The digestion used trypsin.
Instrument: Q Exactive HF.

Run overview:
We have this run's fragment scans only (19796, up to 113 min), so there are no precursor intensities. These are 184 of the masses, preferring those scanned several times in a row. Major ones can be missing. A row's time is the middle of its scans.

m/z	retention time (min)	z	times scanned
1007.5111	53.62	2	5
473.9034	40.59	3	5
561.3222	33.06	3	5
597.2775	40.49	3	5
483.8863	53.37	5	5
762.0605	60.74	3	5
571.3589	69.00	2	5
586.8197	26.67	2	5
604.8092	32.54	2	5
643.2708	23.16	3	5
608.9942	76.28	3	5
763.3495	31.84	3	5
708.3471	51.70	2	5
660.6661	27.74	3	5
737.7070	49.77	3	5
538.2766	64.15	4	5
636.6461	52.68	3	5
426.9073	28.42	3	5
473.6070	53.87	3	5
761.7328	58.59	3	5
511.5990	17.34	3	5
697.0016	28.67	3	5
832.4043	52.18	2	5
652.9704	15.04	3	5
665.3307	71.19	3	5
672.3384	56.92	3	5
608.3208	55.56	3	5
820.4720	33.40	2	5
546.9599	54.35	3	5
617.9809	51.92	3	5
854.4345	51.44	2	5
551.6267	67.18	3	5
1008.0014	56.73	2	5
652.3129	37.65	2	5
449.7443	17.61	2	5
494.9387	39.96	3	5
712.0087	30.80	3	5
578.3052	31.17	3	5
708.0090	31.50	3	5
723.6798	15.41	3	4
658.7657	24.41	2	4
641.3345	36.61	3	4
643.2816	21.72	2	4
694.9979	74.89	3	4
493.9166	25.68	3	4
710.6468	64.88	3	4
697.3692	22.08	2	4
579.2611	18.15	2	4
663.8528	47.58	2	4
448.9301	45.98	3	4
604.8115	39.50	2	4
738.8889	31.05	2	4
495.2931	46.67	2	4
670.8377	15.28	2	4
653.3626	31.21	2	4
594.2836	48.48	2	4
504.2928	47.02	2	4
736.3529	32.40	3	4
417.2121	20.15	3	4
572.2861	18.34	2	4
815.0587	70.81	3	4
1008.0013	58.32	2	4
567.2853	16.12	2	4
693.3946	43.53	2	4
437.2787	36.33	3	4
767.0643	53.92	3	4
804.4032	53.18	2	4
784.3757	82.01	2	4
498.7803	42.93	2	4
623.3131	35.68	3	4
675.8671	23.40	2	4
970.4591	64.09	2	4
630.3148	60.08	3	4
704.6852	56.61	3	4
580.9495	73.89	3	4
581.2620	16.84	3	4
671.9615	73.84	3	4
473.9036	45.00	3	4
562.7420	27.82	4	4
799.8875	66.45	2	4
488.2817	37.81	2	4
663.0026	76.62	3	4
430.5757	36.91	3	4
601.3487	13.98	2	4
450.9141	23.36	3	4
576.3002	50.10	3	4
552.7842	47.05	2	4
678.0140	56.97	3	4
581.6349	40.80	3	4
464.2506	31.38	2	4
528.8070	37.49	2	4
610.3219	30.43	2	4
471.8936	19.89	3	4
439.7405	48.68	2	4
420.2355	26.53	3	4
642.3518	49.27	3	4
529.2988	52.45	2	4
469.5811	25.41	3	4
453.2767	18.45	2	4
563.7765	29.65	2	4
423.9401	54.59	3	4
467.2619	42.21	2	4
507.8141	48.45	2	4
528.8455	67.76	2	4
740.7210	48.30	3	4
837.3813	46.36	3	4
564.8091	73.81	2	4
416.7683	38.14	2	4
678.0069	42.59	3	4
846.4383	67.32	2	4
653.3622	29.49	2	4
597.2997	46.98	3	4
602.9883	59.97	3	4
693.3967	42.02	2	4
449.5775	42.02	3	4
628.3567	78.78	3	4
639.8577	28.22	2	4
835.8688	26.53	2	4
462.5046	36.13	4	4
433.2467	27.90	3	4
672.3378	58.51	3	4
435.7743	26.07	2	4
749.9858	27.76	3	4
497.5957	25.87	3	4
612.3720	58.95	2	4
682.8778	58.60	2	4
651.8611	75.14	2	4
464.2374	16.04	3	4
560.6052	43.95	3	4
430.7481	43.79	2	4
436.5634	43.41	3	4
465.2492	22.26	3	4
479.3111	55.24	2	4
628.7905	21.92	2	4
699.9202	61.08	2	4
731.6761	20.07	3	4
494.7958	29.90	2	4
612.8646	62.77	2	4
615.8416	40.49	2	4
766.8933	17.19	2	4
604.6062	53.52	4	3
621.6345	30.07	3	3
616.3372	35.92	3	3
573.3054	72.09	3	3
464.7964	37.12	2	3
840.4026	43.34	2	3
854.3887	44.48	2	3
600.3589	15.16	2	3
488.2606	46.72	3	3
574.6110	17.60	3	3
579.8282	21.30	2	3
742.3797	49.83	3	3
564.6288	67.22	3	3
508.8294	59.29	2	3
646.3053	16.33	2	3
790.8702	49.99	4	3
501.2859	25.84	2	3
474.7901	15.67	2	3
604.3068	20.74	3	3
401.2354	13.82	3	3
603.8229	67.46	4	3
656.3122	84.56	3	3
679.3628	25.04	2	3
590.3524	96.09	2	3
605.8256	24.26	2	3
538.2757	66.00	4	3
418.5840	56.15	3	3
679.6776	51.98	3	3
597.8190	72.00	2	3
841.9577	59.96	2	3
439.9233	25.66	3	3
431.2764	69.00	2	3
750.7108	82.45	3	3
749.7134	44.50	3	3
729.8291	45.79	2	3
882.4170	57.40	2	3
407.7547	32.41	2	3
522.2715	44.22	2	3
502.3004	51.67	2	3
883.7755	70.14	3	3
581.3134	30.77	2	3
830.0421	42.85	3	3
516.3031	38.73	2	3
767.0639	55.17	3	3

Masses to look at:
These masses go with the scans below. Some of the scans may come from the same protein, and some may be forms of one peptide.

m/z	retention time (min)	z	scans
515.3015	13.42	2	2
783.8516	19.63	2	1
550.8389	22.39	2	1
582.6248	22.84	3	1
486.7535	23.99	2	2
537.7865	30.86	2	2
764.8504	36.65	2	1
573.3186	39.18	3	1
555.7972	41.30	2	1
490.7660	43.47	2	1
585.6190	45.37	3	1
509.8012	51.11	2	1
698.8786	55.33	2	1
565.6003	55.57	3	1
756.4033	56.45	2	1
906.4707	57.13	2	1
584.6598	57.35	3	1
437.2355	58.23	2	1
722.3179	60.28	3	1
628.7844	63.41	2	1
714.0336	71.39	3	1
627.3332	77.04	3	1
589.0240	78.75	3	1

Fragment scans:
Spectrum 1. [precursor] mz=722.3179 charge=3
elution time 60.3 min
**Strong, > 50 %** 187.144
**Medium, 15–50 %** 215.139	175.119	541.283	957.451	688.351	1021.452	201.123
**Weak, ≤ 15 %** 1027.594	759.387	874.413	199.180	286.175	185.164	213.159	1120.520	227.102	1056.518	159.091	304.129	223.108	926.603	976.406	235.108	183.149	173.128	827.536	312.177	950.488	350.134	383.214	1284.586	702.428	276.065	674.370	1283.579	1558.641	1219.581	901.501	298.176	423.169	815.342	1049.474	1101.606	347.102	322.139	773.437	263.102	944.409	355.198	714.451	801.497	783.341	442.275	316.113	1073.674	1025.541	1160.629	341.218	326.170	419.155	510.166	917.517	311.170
Putative IDs:
- TLASYADC(+57.02)YVM(+15.99)DAFGTAHR, confident, 99%
Ions assigned: a2+ at 187.144, b2+ at 215.139, y1+ at 175.119, y5+ at 541.283, y9-CH4SO+ at 957.451, y6+ at 688.351, y9+ at 1021.452, y7+ at 759.387, y8+ at 874.413, b3+ at 286.175, y10+ at 1120.520, y10-CH4SO+ at 1056.518, int(ASY-H2O) at 304.129, int(YA) at 235.108, y2+ at 312.177, int(YAD) at 350.134, y3+ at 383.214, y11+ M+1 at 1284.586, int(DC(+57.02)) at 276.065, y11+ at 1283.579, y13+ at 1558.641, y11-CH4SO+ at 1219.581, int(C(+57.02)YV) at 423.169, y14++ at 815.342, int(ADC(+57.02)) at 347.102, int(ASY) at 322.139, b4-H2O+ at 355.198, y14-CH4SO++ at 783.341, int(YADC(+57.02)) at 510.166

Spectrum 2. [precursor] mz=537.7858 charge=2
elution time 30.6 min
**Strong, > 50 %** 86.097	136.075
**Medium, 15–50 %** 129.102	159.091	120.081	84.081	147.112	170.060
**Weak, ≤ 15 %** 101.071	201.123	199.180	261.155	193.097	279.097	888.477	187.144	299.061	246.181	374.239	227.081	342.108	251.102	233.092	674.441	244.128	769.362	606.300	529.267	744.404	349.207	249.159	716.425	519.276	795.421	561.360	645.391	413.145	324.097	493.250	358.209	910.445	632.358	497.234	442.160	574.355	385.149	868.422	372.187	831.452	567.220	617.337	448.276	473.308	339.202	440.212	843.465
Putative IDs:
- WGDAATVLNK, confident, 99%
Ions assigned: imm. L/I at 86.097, y1-H2O+ at 129.102, imm. W at 159.091, imm. K-NH3 at 84.081, y1+ at 147.112, y2+ at 261.155, y9+ at 888.477, y3+ at 374.239, y2-NH3+ at 244.128, parent-NH3++ at 529.267, y7+ at 716.425, y6+ at 645.391, b9-H2O+ at 910.445, y5+ at 574.355, y8+ at 831.452, y4+ at 473.308

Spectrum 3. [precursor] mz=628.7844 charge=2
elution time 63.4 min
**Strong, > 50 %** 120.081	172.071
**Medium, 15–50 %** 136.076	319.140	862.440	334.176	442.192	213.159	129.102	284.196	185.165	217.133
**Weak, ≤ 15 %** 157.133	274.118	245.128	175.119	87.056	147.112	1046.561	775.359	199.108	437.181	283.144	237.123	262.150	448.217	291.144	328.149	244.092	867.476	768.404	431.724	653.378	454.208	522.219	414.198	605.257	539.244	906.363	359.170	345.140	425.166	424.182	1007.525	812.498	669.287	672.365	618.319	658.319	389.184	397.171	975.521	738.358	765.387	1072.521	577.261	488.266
Putative IDs:
- GNFYPTENPFA, confident, 99%
Ions assigned: imm. F at 120.081, b2+ at 172.071, imm. Y at 136.076, b3+ at 319.140, y3+ at 334.176, int(PTEN) at 442.192, int(PF-CO) at 217.133, int(PF) at 245.128, imm. N at 87.056, y7+ at 775.359, int(PT) at 199.108, y2+ at 237.123, y4+ at 448.217, a3+ at 291.144, int(PTE) at 328.149, int(EN) at 244.092, int(PTENP) at 539.244, b8-NH3+ at 906.363, int(NPF) at 359.170, int(TEN) at 345.140, y5+ at 577.261
Probable co-eluting peptide: ALGM(+15.99)VDAFIFR (2+), giving y1+ at 175.119, b4+ at 389.184, y5+ at 653.378, y6+ at 768.404, y7+ at 867.476

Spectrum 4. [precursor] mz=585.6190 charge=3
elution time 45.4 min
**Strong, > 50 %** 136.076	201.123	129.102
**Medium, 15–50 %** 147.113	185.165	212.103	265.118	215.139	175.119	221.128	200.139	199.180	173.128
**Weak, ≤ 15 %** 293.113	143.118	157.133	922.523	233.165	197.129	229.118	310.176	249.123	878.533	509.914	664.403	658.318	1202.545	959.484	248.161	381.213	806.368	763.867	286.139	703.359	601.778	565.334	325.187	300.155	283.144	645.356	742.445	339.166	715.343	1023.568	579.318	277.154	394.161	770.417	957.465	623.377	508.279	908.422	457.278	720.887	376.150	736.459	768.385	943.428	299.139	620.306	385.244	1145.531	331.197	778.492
Putative IDs:
- DIPNIGTTHADYFYK, confident, 99%
Ions assigned: imm. Y at 136.076, a2+ at 201.123, y1-H2O+ at 129.102, y1+ at 147.113, b2+ at 229.118, y2+ at 310.176, y11++ at 658.318, y10+ at 1202.545, y6+ at 806.368, y13++ at 763.867, y10++ at 601.778, int(IPN) at 325.187, y12++ at 715.343, y7+ at 943.428, y4+ at 620.306, y9+ at 1145.531

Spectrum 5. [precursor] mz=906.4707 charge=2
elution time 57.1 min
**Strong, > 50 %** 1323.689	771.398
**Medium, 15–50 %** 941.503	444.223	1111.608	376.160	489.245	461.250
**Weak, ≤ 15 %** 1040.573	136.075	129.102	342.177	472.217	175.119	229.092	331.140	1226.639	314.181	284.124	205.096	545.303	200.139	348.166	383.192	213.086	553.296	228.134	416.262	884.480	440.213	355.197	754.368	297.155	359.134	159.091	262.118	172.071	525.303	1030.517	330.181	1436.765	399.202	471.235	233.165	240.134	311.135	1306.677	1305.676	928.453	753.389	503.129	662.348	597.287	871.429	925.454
Putative IDs:
- FGGNLPDAVGIPEEQLR, confident, 99%
Ions assigned: y12+ at 1323.689, y6+ at 771.398, y8+ at 941.503, y10+ at 1111.608, b4+ at 376.160, b5+ at 489.245, a5+ at 461.250, y9+ at 1040.573, int(GGNL) at 342.177, b5-NH3+ at 472.217, y1+ at 175.119, int(GGN) at 229.092, y11+ at 1226.639, int(PDA) at 284.124, b2+ at 205.096, y4+ at 545.303, int(NL-CO) at 200.139, a4+ at 348.166, int(PDAV) at 383.192, int(PD) at 213.086, int(PDAVGI) at 553.296, int(NL) at 228.134, y3+ at 416.262, y7+ at 884.480, int(NLPD) at 440.213, y6-NH3+ at 754.368, b4-NH3+ at 359.134, b3+ at 262.118, int(GN) at 172.071, y13+ at 1436.765, b5-H2O+ at 471.235, y12-H2O+ M+1 at 1306.677, y12-H2O+ at 1305.676, b10+ at 928.453, y6-H2O+ at 753.389, y12++ at 662.348, int(PEEQL) at 597.287, b9+ at 871.429

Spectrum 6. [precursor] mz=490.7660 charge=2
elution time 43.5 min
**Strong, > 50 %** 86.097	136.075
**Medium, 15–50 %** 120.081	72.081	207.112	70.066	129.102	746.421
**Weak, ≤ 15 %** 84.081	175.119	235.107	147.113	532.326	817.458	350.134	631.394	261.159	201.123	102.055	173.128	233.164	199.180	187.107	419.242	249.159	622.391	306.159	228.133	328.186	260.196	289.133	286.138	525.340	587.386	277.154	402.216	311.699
Putative IDs:
- YADVLLMR, confident, 99%
Ions assigned: imm. L/I at 86.097, imm. Y at 136.075, imm. V at 72.081, a2+ at 207.112, y6+ at 746.421, y1+ at 175.119, b2+ at 235.107, y4+ at 532.326, y7+ at 817.458, b3+ at 350.134, y5+ at 631.394, y3+ at 419.242, y2+ at 306.159, int(DVL) at 328.186, y2-NH3+ at 289.133, int(ADV) at 286.138, y3-NH3+ at 402.216

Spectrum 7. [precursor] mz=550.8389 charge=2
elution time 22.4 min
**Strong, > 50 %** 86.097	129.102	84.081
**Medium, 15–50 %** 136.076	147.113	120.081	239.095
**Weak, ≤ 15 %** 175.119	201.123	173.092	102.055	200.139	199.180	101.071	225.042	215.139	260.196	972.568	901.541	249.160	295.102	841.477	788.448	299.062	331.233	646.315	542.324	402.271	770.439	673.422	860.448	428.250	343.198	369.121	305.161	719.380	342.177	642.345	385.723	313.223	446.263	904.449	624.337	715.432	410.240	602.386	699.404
Putative IDs:
- KALDATVAAIK, confident, 99%
Ions assigned: imm. L/I at 86.097, y1-H2O+ at 129.102, imm. K-NH3 at 84.081, y1+ at 147.113, b2+ at 200.139, y2+ at 260.196, y10+ at 972.568, y9+ at 901.541, b9+ at 841.477, y8+ at 788.448, y3+ at 331.233, parent-NH3++ at 542.324, y4+ at 402.271, b8+ at 770.439, y7+ at 673.422, b4+ at 428.250, int(ATVA) at 343.198, b8++ at 385.723, b3+ at 313.223, b4-H2O+ at 410.240, y6+ at 602.386, b7+ at 699.404

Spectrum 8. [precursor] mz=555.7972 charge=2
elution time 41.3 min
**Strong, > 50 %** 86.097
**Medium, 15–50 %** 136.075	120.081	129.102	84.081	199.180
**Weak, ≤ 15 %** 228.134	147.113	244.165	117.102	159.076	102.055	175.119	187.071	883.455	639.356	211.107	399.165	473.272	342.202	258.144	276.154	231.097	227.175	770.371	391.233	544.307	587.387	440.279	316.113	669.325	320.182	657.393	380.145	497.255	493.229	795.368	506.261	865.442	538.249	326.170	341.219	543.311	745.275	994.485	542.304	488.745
Putative IDs:
- VQLTYDFPK, confident, 99%
Ions assigned: imm. L/I at 86.097, imm. Y at 136.075, imm. F at 120.081, y1-H2O+ at 129.102, imm. K-NH3 at 84.081, b2+ at 228.134, y1+ at 147.113, y2+ at 244.165, y7+ at 883.455, b2-NH3+ at 211.107, y6+ at 770.371, y3+ at 391.233, y5+ at 669.325, int(TYD) at 380.145, y8-H2O++ at 497.255, int(LTYD) at 493.229, y4+ at 506.261, y7-H2O+ at 865.442, b3+ at 341.219, y8-NH3+ at 994.485

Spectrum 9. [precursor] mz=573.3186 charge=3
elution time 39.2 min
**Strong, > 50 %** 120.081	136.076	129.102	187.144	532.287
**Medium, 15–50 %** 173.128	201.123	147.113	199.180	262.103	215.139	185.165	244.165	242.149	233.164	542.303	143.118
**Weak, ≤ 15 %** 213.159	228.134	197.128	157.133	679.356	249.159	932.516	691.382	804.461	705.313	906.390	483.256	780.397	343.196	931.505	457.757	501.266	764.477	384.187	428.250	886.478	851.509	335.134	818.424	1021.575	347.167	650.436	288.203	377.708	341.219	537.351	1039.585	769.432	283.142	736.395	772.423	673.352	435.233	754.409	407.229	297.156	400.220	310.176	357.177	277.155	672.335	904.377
Putative IDs:
- LARPVLGGSSTFPYPR, confident, 99%
Ions assigned: imm. F at 120.081, imm. Y at 136.076, y4+ at 532.287, int(LGG) at 228.134, a2+ at 157.133, y5+ at 679.356, y6+ at 780.397, b8+ at 764.477, b9+ at 851.509, b11-H2O+ at 1021.575, b6+ at 650.436, b5+ at 537.351, b11+ at 1039.585, b15++ at 772.423, y3+ at 435.233

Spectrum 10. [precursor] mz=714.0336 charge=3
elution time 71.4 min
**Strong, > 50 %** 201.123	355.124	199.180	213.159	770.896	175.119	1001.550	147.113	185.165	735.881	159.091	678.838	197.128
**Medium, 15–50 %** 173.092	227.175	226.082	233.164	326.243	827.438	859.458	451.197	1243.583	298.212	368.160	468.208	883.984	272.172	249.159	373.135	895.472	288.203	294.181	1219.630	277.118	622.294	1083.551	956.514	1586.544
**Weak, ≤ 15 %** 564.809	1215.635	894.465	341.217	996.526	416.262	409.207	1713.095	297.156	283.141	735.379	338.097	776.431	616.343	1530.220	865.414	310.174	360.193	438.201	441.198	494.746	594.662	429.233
Putative IDs:
- ENELLALLC(+57.02)SHSNEILQR selected as M+1, confident, 99%
Ions assigned: b3-H2O+ at 355.124, y13++ at 770.896, y1+ at 175.119, y12++ M+1 at 735.881, y11++ at 678.838, b2-H2O+ at 226.082, y14++ at 827.438, y7+ at 859.458, y10+ at 1243.583, int(LLA) at 298.212, b4-H2O+ at 468.208, y15++ at 883.984, b3+ at 373.135, y10++ at 622.294, y9+ at 1083.551, y8+ at 996.526, y3+ at 416.262, y12++ at 735.379

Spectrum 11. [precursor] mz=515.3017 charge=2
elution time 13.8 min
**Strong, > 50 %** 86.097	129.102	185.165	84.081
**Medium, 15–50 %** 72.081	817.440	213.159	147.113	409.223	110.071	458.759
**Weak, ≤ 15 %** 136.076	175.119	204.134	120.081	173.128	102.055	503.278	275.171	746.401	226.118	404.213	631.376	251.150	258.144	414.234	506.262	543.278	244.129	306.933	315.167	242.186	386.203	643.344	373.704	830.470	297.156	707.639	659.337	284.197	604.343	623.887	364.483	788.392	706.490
Putative IDs:
- LVADKVEAGK, confident, 99%
Ions assigned: imm. L/I at 86.097, y1-H2O+ at 129.102, a2+ at 185.165, imm. K-NH3 at 84.081, imm. V at 72.081, y8+ at 817.440, b2+ at 213.159, y1+ at 147.113, y8++ at 409.223, y9++ at 458.759, y2+ at 204.134, imm. E at 102.055, y5+ at 503.278, y3+ at 275.171, y7+ at 746.401, y4+ at 404.213, y6+ at 631.376, y3-NH3+ at 258.144, int(VADK) at 414.234, int(DK) at 244.129, int(ADK) at 315.167, y4-H2O+ at 386.203, y7++ at 373.704, b3+ at 284.197

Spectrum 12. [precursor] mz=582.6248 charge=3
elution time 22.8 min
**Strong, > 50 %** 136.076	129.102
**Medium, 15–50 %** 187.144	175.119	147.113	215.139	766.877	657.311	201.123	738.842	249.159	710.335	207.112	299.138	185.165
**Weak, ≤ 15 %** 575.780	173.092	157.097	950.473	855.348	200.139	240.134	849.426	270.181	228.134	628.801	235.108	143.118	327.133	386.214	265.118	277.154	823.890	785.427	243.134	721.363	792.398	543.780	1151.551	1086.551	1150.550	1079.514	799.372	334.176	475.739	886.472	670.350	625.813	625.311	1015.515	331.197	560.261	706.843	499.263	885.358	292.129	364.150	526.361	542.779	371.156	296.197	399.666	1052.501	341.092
Putative IDs:
- VGLYYAETGASM(+15.99)RPSK, confident, 99%
Ions assigned: imm. Y at 136.076, a2+ at 129.102, y1+ at 147.113, y12++ at 657.311, y13++ at 738.842, int(LY-CO) at 249.159, int(YA-CO) at 207.112, int(YY-CO) at 299.138, y11++ at 575.780, b2+ at 157.097, y9+ at 950.473, y8+ at 849.426, b3+ at 270.181, int(YA) at 235.108, int(YY) at 327.133, int(LY) at 277.154, y15++ at 823.890, y8-CH4SO+ at 785.427, y6+ at 721.363, y7+ at 792.398, y11-CH4SO++ at 543.780, y11+ M+1 at 1151.551, y11-CH4SO+ at 1086.551, y11+ at 1150.550, y10+ at 1079.514, int(GLY) at 334.176, y9++ at 475.739, y9-CH4SO+ at 886.472, y12-CH4SO++ M+1 at 625.813, y12-CH4SO++ at 625.311, y10-CH4SO+ at 1015.515, y3+ at 331.197, y13-CH4SO++ at 706.843, int(YAE) at 364.150

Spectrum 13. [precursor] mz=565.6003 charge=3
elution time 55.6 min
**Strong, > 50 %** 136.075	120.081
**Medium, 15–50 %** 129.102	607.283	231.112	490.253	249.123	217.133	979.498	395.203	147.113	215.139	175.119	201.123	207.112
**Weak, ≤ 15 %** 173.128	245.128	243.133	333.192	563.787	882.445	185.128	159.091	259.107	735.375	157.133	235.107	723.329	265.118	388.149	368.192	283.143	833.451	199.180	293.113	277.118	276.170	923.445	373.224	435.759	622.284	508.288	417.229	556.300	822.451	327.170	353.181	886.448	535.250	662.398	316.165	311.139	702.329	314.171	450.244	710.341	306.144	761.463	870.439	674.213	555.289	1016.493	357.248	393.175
Putative IDs:
- EFEYFPFKPDGYR, confident, 99%
Ions assigned: imm. Y at 136.075, imm. F at 120.081, y5+ at 607.283, y8++ at 490.253, a2+ at 249.123, int(FP-CO) at 217.133, y8+ at 979.498, y3+ at 395.203, y1+ at 175.119, int(FP) at 245.128, y9++ at 563.787, y7+ at 882.445, b2-H2O+ at 259.107, y6+ at 735.375, int(EY-CO) at 265.118, b3-H2O+ at 388.149, y6++ at 368.192, int(YF-CO) at 283.143, int(EY) at 293.113, b2+ at 277.118, int(FK) at 276.170, int(PFK) at 373.224, int(YF) at 311.139

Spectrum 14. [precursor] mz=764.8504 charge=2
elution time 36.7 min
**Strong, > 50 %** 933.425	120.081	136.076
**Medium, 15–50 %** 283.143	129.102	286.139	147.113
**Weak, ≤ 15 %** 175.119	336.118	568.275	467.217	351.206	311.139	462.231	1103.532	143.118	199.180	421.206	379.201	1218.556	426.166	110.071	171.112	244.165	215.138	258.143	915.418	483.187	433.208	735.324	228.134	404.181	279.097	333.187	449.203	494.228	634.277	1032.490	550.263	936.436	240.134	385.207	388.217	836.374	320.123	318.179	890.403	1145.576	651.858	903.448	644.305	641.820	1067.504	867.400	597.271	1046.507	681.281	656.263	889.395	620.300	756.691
Putative IDs:
- FYDGLPTTGDETGR, confident, 99%
Ions assigned: y9+ at 933.425, imm. F at 120.081, imm. Y at 136.076, a2+ at 283.143, int(DGL) at 286.139, y1+ at 175.119, int(YDG) at 336.118, y9++ at 467.217, b2+ at 311.139, y4+ at 462.231, y11+ at 1103.532, int(GL-CO) at 143.118, y12+ at 1218.556, b3+ at 426.166, int(GL) at 171.112, y9-H2O+ at 915.418, b4+ at 483.187, y7+ at 735.324, int(YD) at 279.097, y3+ at 333.187, int(YDGL) at 449.203, y6+ at 634.277, y8+ at 836.374, y10+ at 1046.507

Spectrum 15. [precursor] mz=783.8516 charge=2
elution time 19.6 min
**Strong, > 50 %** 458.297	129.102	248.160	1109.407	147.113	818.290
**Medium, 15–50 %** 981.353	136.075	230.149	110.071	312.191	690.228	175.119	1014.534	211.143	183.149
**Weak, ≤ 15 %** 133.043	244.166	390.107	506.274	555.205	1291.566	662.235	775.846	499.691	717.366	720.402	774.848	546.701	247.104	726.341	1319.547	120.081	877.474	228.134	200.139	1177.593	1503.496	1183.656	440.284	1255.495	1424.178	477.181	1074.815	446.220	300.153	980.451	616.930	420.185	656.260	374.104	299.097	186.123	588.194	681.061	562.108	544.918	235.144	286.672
Putative IDs:
- DGGC(+57.02)YHQYQPLTK, confident, 99%
Ions assigned: y4+ at 458.297, y1-H2O+ at 129.102, y2+ at 248.160, b9+ at 1109.407, y1+ at 147.113, b7+ at 818.290, b8+ at 981.353, imm. Y at 136.075, y2-H2O+ at 230.149, imm. H at 110.071, int(PLT) at 312.191, b6+ at 690.228, y8+ at 1014.534, int(PL) at 211.143, int(PL-CO) at 183.149, imm. C(cam) at 133.043, b4+ at 390.107, b9++ at 555.205, a6+ at 662.235, parent-H2O++ at 774.848, b9-NH3++ at 546.701, y12++ at 726.341, b11+ at 1319.547, y7+ at 877.474, y9+ at 1177.593, y4-H2O+ at 440.284, int(QYQ) at 420.185

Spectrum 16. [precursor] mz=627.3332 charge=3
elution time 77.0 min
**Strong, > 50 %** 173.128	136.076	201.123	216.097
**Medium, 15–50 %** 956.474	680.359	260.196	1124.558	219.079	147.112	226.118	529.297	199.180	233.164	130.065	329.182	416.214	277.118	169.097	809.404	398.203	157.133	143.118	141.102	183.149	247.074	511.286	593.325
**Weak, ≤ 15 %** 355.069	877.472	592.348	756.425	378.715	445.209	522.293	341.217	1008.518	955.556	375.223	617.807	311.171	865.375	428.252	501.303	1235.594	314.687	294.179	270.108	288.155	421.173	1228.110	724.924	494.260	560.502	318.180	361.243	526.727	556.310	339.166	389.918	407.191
Putative IDs:
- SLSQIVQPAFESAFDLK, confident, 99%
Ions assigned: a2+ at 173.128, b2+ at 201.123, int(SQ) at 216.097, y8+ at 956.474, y6+ at 680.359, y2+ at 260.196, y10+ at 1124.558, y1+ at 147.112, int(QP) at 226.118, b5+ at 529.297, int(LSQ) at 329.182, b4+ at 416.214, int(FE) at 277.118, int(PA) at 169.097, y7+ at 809.404, b4-H2O+ at 398.203, int(PA-CO) at 141.102, b5-H2O+ at 511.286, y5+ at 593.325, b7+ at 756.425, int(PAFE) at 445.209, y4+ at 522.293, int(QIV) at 341.217, y3+ at 375.223, y11-H2O++ at 617.807, int(LSQ-H2O) at 311.171, int(SQIV) at 428.252, a5+ at 501.303, y11-NH3+ at 1235.594, b3+ at 288.155, int(SAFD) at 421.173

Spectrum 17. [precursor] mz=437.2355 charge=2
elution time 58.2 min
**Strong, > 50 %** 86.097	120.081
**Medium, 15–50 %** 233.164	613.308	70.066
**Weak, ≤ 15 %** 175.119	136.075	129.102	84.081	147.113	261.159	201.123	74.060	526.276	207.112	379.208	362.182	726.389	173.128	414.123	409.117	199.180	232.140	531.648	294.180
Putative IDs:
- FLSFFGR, confident, 99%
Ions assigned: imm. L/I at 86.097, imm. F at 120.081, a2+ at 233.164, y5+ at 613.308, y1+ at 175.119, b2+ at 261.159, int(LS) at 201.123, y4+ at 526.276, y3+ at 379.208, y3-NH3+ at 362.182, y6+ at 726.389, int(LS-CO) at 173.128, y2+ at 232.140

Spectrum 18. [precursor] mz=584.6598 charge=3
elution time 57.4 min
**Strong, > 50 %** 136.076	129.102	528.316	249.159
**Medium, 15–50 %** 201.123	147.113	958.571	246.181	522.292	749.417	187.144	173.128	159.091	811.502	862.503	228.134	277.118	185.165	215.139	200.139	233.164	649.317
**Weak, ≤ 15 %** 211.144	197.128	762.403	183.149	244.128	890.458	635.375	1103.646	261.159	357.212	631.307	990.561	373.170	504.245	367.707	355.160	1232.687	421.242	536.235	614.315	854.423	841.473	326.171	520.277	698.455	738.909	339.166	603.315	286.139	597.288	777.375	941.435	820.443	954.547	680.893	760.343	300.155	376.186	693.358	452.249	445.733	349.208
Putative IDs:
- LYDKEIQINIFEVK, confident, 99%
Ions assigned: imm. Y at 136.076, y1-H2O+ at 129.102, a2+ at 249.159, y1+ at 147.113, y2+ at 246.181, y4+ at 522.292, y6+ at 749.417, y7+ at 862.503, int(IN) at 228.134, int(FE) at 277.118, int(IN-CO) at 200.139, int(IF-CO) at 233.164, b5+ at 649.317, b6+ at 762.403, int(DK) at 244.128, b7+ at 890.458, y5+ at 635.375, y9+ at 1103.646, int(IF) at 261.159, y3-H2O+ at 357.212, b5-H2O+ at 631.307, y8+ at 990.561, int(DKE) at 373.170, int(NIFE) at 504.245, int(DKE-H2O) at 355.160, y10+ at 1232.687, int(YDKE) at 536.235, b4+ at 520.277, y11++ at 680.893, int(FEV) at 376.186, b7++ at 445.733

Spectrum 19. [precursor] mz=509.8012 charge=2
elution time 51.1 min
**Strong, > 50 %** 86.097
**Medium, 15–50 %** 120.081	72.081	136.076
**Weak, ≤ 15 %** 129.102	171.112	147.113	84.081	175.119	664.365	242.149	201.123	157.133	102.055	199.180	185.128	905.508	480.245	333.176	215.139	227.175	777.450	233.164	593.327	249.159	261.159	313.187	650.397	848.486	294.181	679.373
Putative IDs:
- LGAIALFGEK, confident, 99%
Ions assigned: imm. L/I at 86.097, imm. F at 120.081, y1-H2O+ at 129.102, b2+ at 171.112, y1+ at 147.113, imm. K-NH3 at 84.081, y6+ at 664.365, b3+ at 242.149, int(AI-CO) at 157.133, imm. E at 102.055, int(AI) at 185.128, y9+ at 905.508, y4+ at 480.245, y3+ at 333.176, y7+ at 777.450, int(LF-CO) at 233.164, y5+ at 593.327, int(LF) at 261.159, int(GAIA) at 313.187, y8+ at 848.486

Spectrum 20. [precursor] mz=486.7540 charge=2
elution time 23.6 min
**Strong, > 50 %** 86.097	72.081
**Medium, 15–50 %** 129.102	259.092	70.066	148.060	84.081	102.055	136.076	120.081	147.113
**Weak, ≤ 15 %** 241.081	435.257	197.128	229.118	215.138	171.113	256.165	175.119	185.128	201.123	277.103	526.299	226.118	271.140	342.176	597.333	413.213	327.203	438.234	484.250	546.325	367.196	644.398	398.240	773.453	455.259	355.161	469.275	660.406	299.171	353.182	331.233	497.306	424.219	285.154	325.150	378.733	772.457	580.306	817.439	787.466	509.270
Putative IDs:
- LAAAQAAVEE, confident, 99%
Ions assigned: imm. L/I at 86.097, imm. V at 72.081, y2-H2O+ at 259.092, y1+ at 148.060, imm. E at 102.055, int(VE) at 229.118, int(AV) at 171.113, b3+ at 256.165, b2+ at 185.128, int(VE-CO) at 201.123, y2+ at 277.103, b6+ at 526.299, int(AAQ) at 271.140, int(AAAQ) at 342.176, b7+ at 597.333, b4+ at 327.203, b5-NH3+ at 438.234, b5+ at 455.259, b7-NH3+ at 580.306, b6-NH3+ at 509.270

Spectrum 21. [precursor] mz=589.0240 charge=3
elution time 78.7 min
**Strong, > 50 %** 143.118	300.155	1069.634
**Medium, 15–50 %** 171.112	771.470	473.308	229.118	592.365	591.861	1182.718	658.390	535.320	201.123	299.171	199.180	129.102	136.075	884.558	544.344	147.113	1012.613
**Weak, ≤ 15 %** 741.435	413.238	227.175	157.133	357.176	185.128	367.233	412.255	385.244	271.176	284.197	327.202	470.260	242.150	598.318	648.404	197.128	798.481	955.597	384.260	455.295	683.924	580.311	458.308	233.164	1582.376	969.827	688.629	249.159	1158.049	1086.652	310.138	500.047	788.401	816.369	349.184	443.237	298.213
Putative IDs:
- GIIDAILGGAILNAPTKK, confident, 99%
Ions assigned: a2+ at 143.118, int(IDA) at 300.155, y11+ at 1069.634, b2+ at 171.112, y7+ at 771.470, y4+ at 473.308, int(ID) at 229.118, y12++ M+1 at 592.365, y12++ at 591.861, y12+ at 1182.718, y6+ at 658.390, y11++ at 535.320, int(ID-CO) at 201.123, int(LNA) at 299.171, int(II-CO) at 199.180, y1-H2O+ at 129.102, y8+ at 884.558, y5+ at 544.344, y1+ at 147.113, y10+ at 1012.613, y15++ at 741.435, int(IIDA) at 413.238, int(II) at 227.175, int(AI-CO) at 157.133, int(AI) at 185.128, int(AILN) at 412.255, b3+ at 284.197, int(PTK) at 327.202, b5+ at 470.260, int(GAI) at 242.150, y13++ at 648.404, y9+ at 955.597, y4-H2O+ at 455.295, y14++ at 683.924, int(AIL) at 298.213

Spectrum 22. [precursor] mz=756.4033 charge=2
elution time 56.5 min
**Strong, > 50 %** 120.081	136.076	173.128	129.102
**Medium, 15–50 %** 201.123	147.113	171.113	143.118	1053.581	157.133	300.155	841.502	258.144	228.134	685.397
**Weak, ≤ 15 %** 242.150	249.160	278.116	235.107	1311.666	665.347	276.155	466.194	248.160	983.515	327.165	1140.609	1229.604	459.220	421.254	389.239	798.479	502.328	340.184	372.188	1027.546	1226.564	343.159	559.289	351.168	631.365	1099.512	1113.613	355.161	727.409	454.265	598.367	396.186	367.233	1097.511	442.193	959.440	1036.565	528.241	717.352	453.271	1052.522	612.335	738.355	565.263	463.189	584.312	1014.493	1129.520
Putative IDs:
- SLGNSPDPIELIEK, confident, 99%
Ions assigned: a2+ at 173.128, y1-H2O+ at 129.102, b2+ at 201.123, y1+ at 147.113, y9+ at 1053.581, y7+ at 841.502, b3+ at 258.144, y12+ at 1311.666, int(PDPIEL) at 665.347, y2+ at 276.155, y10+ at 1140.609, b5+ at 459.220, y7++ at 421.254, y3+ at 389.239, y4+ at 502.328, int(PIE) at 340.184, b4+ at 372.188, y5+ at 631.365, b4-NH3+ at 355.161, b5-NH3+ at 442.193, int(PIEL) at 453.271

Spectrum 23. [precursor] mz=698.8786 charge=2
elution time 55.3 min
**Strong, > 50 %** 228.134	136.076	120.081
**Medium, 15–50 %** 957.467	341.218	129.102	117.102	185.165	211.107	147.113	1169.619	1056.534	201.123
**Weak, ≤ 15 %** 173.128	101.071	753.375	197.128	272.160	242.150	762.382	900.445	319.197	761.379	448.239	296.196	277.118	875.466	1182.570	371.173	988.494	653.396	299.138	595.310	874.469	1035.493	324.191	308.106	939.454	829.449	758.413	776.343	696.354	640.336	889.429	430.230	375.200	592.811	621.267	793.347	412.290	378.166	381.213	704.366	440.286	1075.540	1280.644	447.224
Putative IDs:
- VQLVGFGTFSVN(+0.98)K, fairly confident, 95%
Ions assigned: b2+ at 228.134, imm. F at 120.081, y9+ at 957.467, b3+ at 341.218, y1-H2O+ at 129.102, b2-NH3+ at 211.107, y1+ at 147.113, y11+ at 1169.619, y10+ at 1056.534, imm. Q at 101.071, y7+ at 753.375, int(QL) at 242.150, y8+ at 900.445, y4+ at 448.239, y5+ at 595.310, b3-NH3+ at 324.191, y9-H2O+ at 939.454, y6+ at 696.354, y12-H2O++ at 640.336, y4-H2O+ at 430.230, a4+ at 412.290, b4+ at 440.286, y12-NH3+ at 1280.644

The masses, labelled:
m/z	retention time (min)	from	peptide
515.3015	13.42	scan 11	LVADKVEAGK
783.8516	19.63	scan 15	DGGC(+57.02)YHQYQPLTK
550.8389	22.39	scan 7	KALDATVAAIK
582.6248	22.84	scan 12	VGLYYAETGASM(+15.99)RPSK
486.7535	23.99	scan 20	LAAAQAAVEE
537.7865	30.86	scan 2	WGDAATVLNK
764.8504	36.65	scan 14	FYDGLPTTGDETGR
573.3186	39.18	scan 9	LARPVLGGSSTFPYPR
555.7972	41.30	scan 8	VQLTYDFPK
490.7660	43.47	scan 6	YADVLLMR
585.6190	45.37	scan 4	DIPNIGTTHADYFYK
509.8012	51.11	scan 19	LGAIALFGEK
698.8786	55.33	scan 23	VQLVGFGTFSVN(+0.98)K
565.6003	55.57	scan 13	EFEYFPFKPDGYR
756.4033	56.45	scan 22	SLGNSPDPIELIEK
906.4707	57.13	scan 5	FGGNLPDAVGIPEEQLR
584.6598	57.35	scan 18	LYDKEIQINIFEVK
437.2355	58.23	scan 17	FLSFFGR
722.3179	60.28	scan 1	TLASYADC(+57.02)YVM(+15.99)DAFGTAHR
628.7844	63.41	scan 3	GNFYPTENPFA
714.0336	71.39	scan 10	ENELLALLC(+57.02)SHSNEILQR selected as M+1
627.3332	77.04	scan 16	SLSQIVQPAFESAFDLK
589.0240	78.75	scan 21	GIIDAILGGAILNAPTKK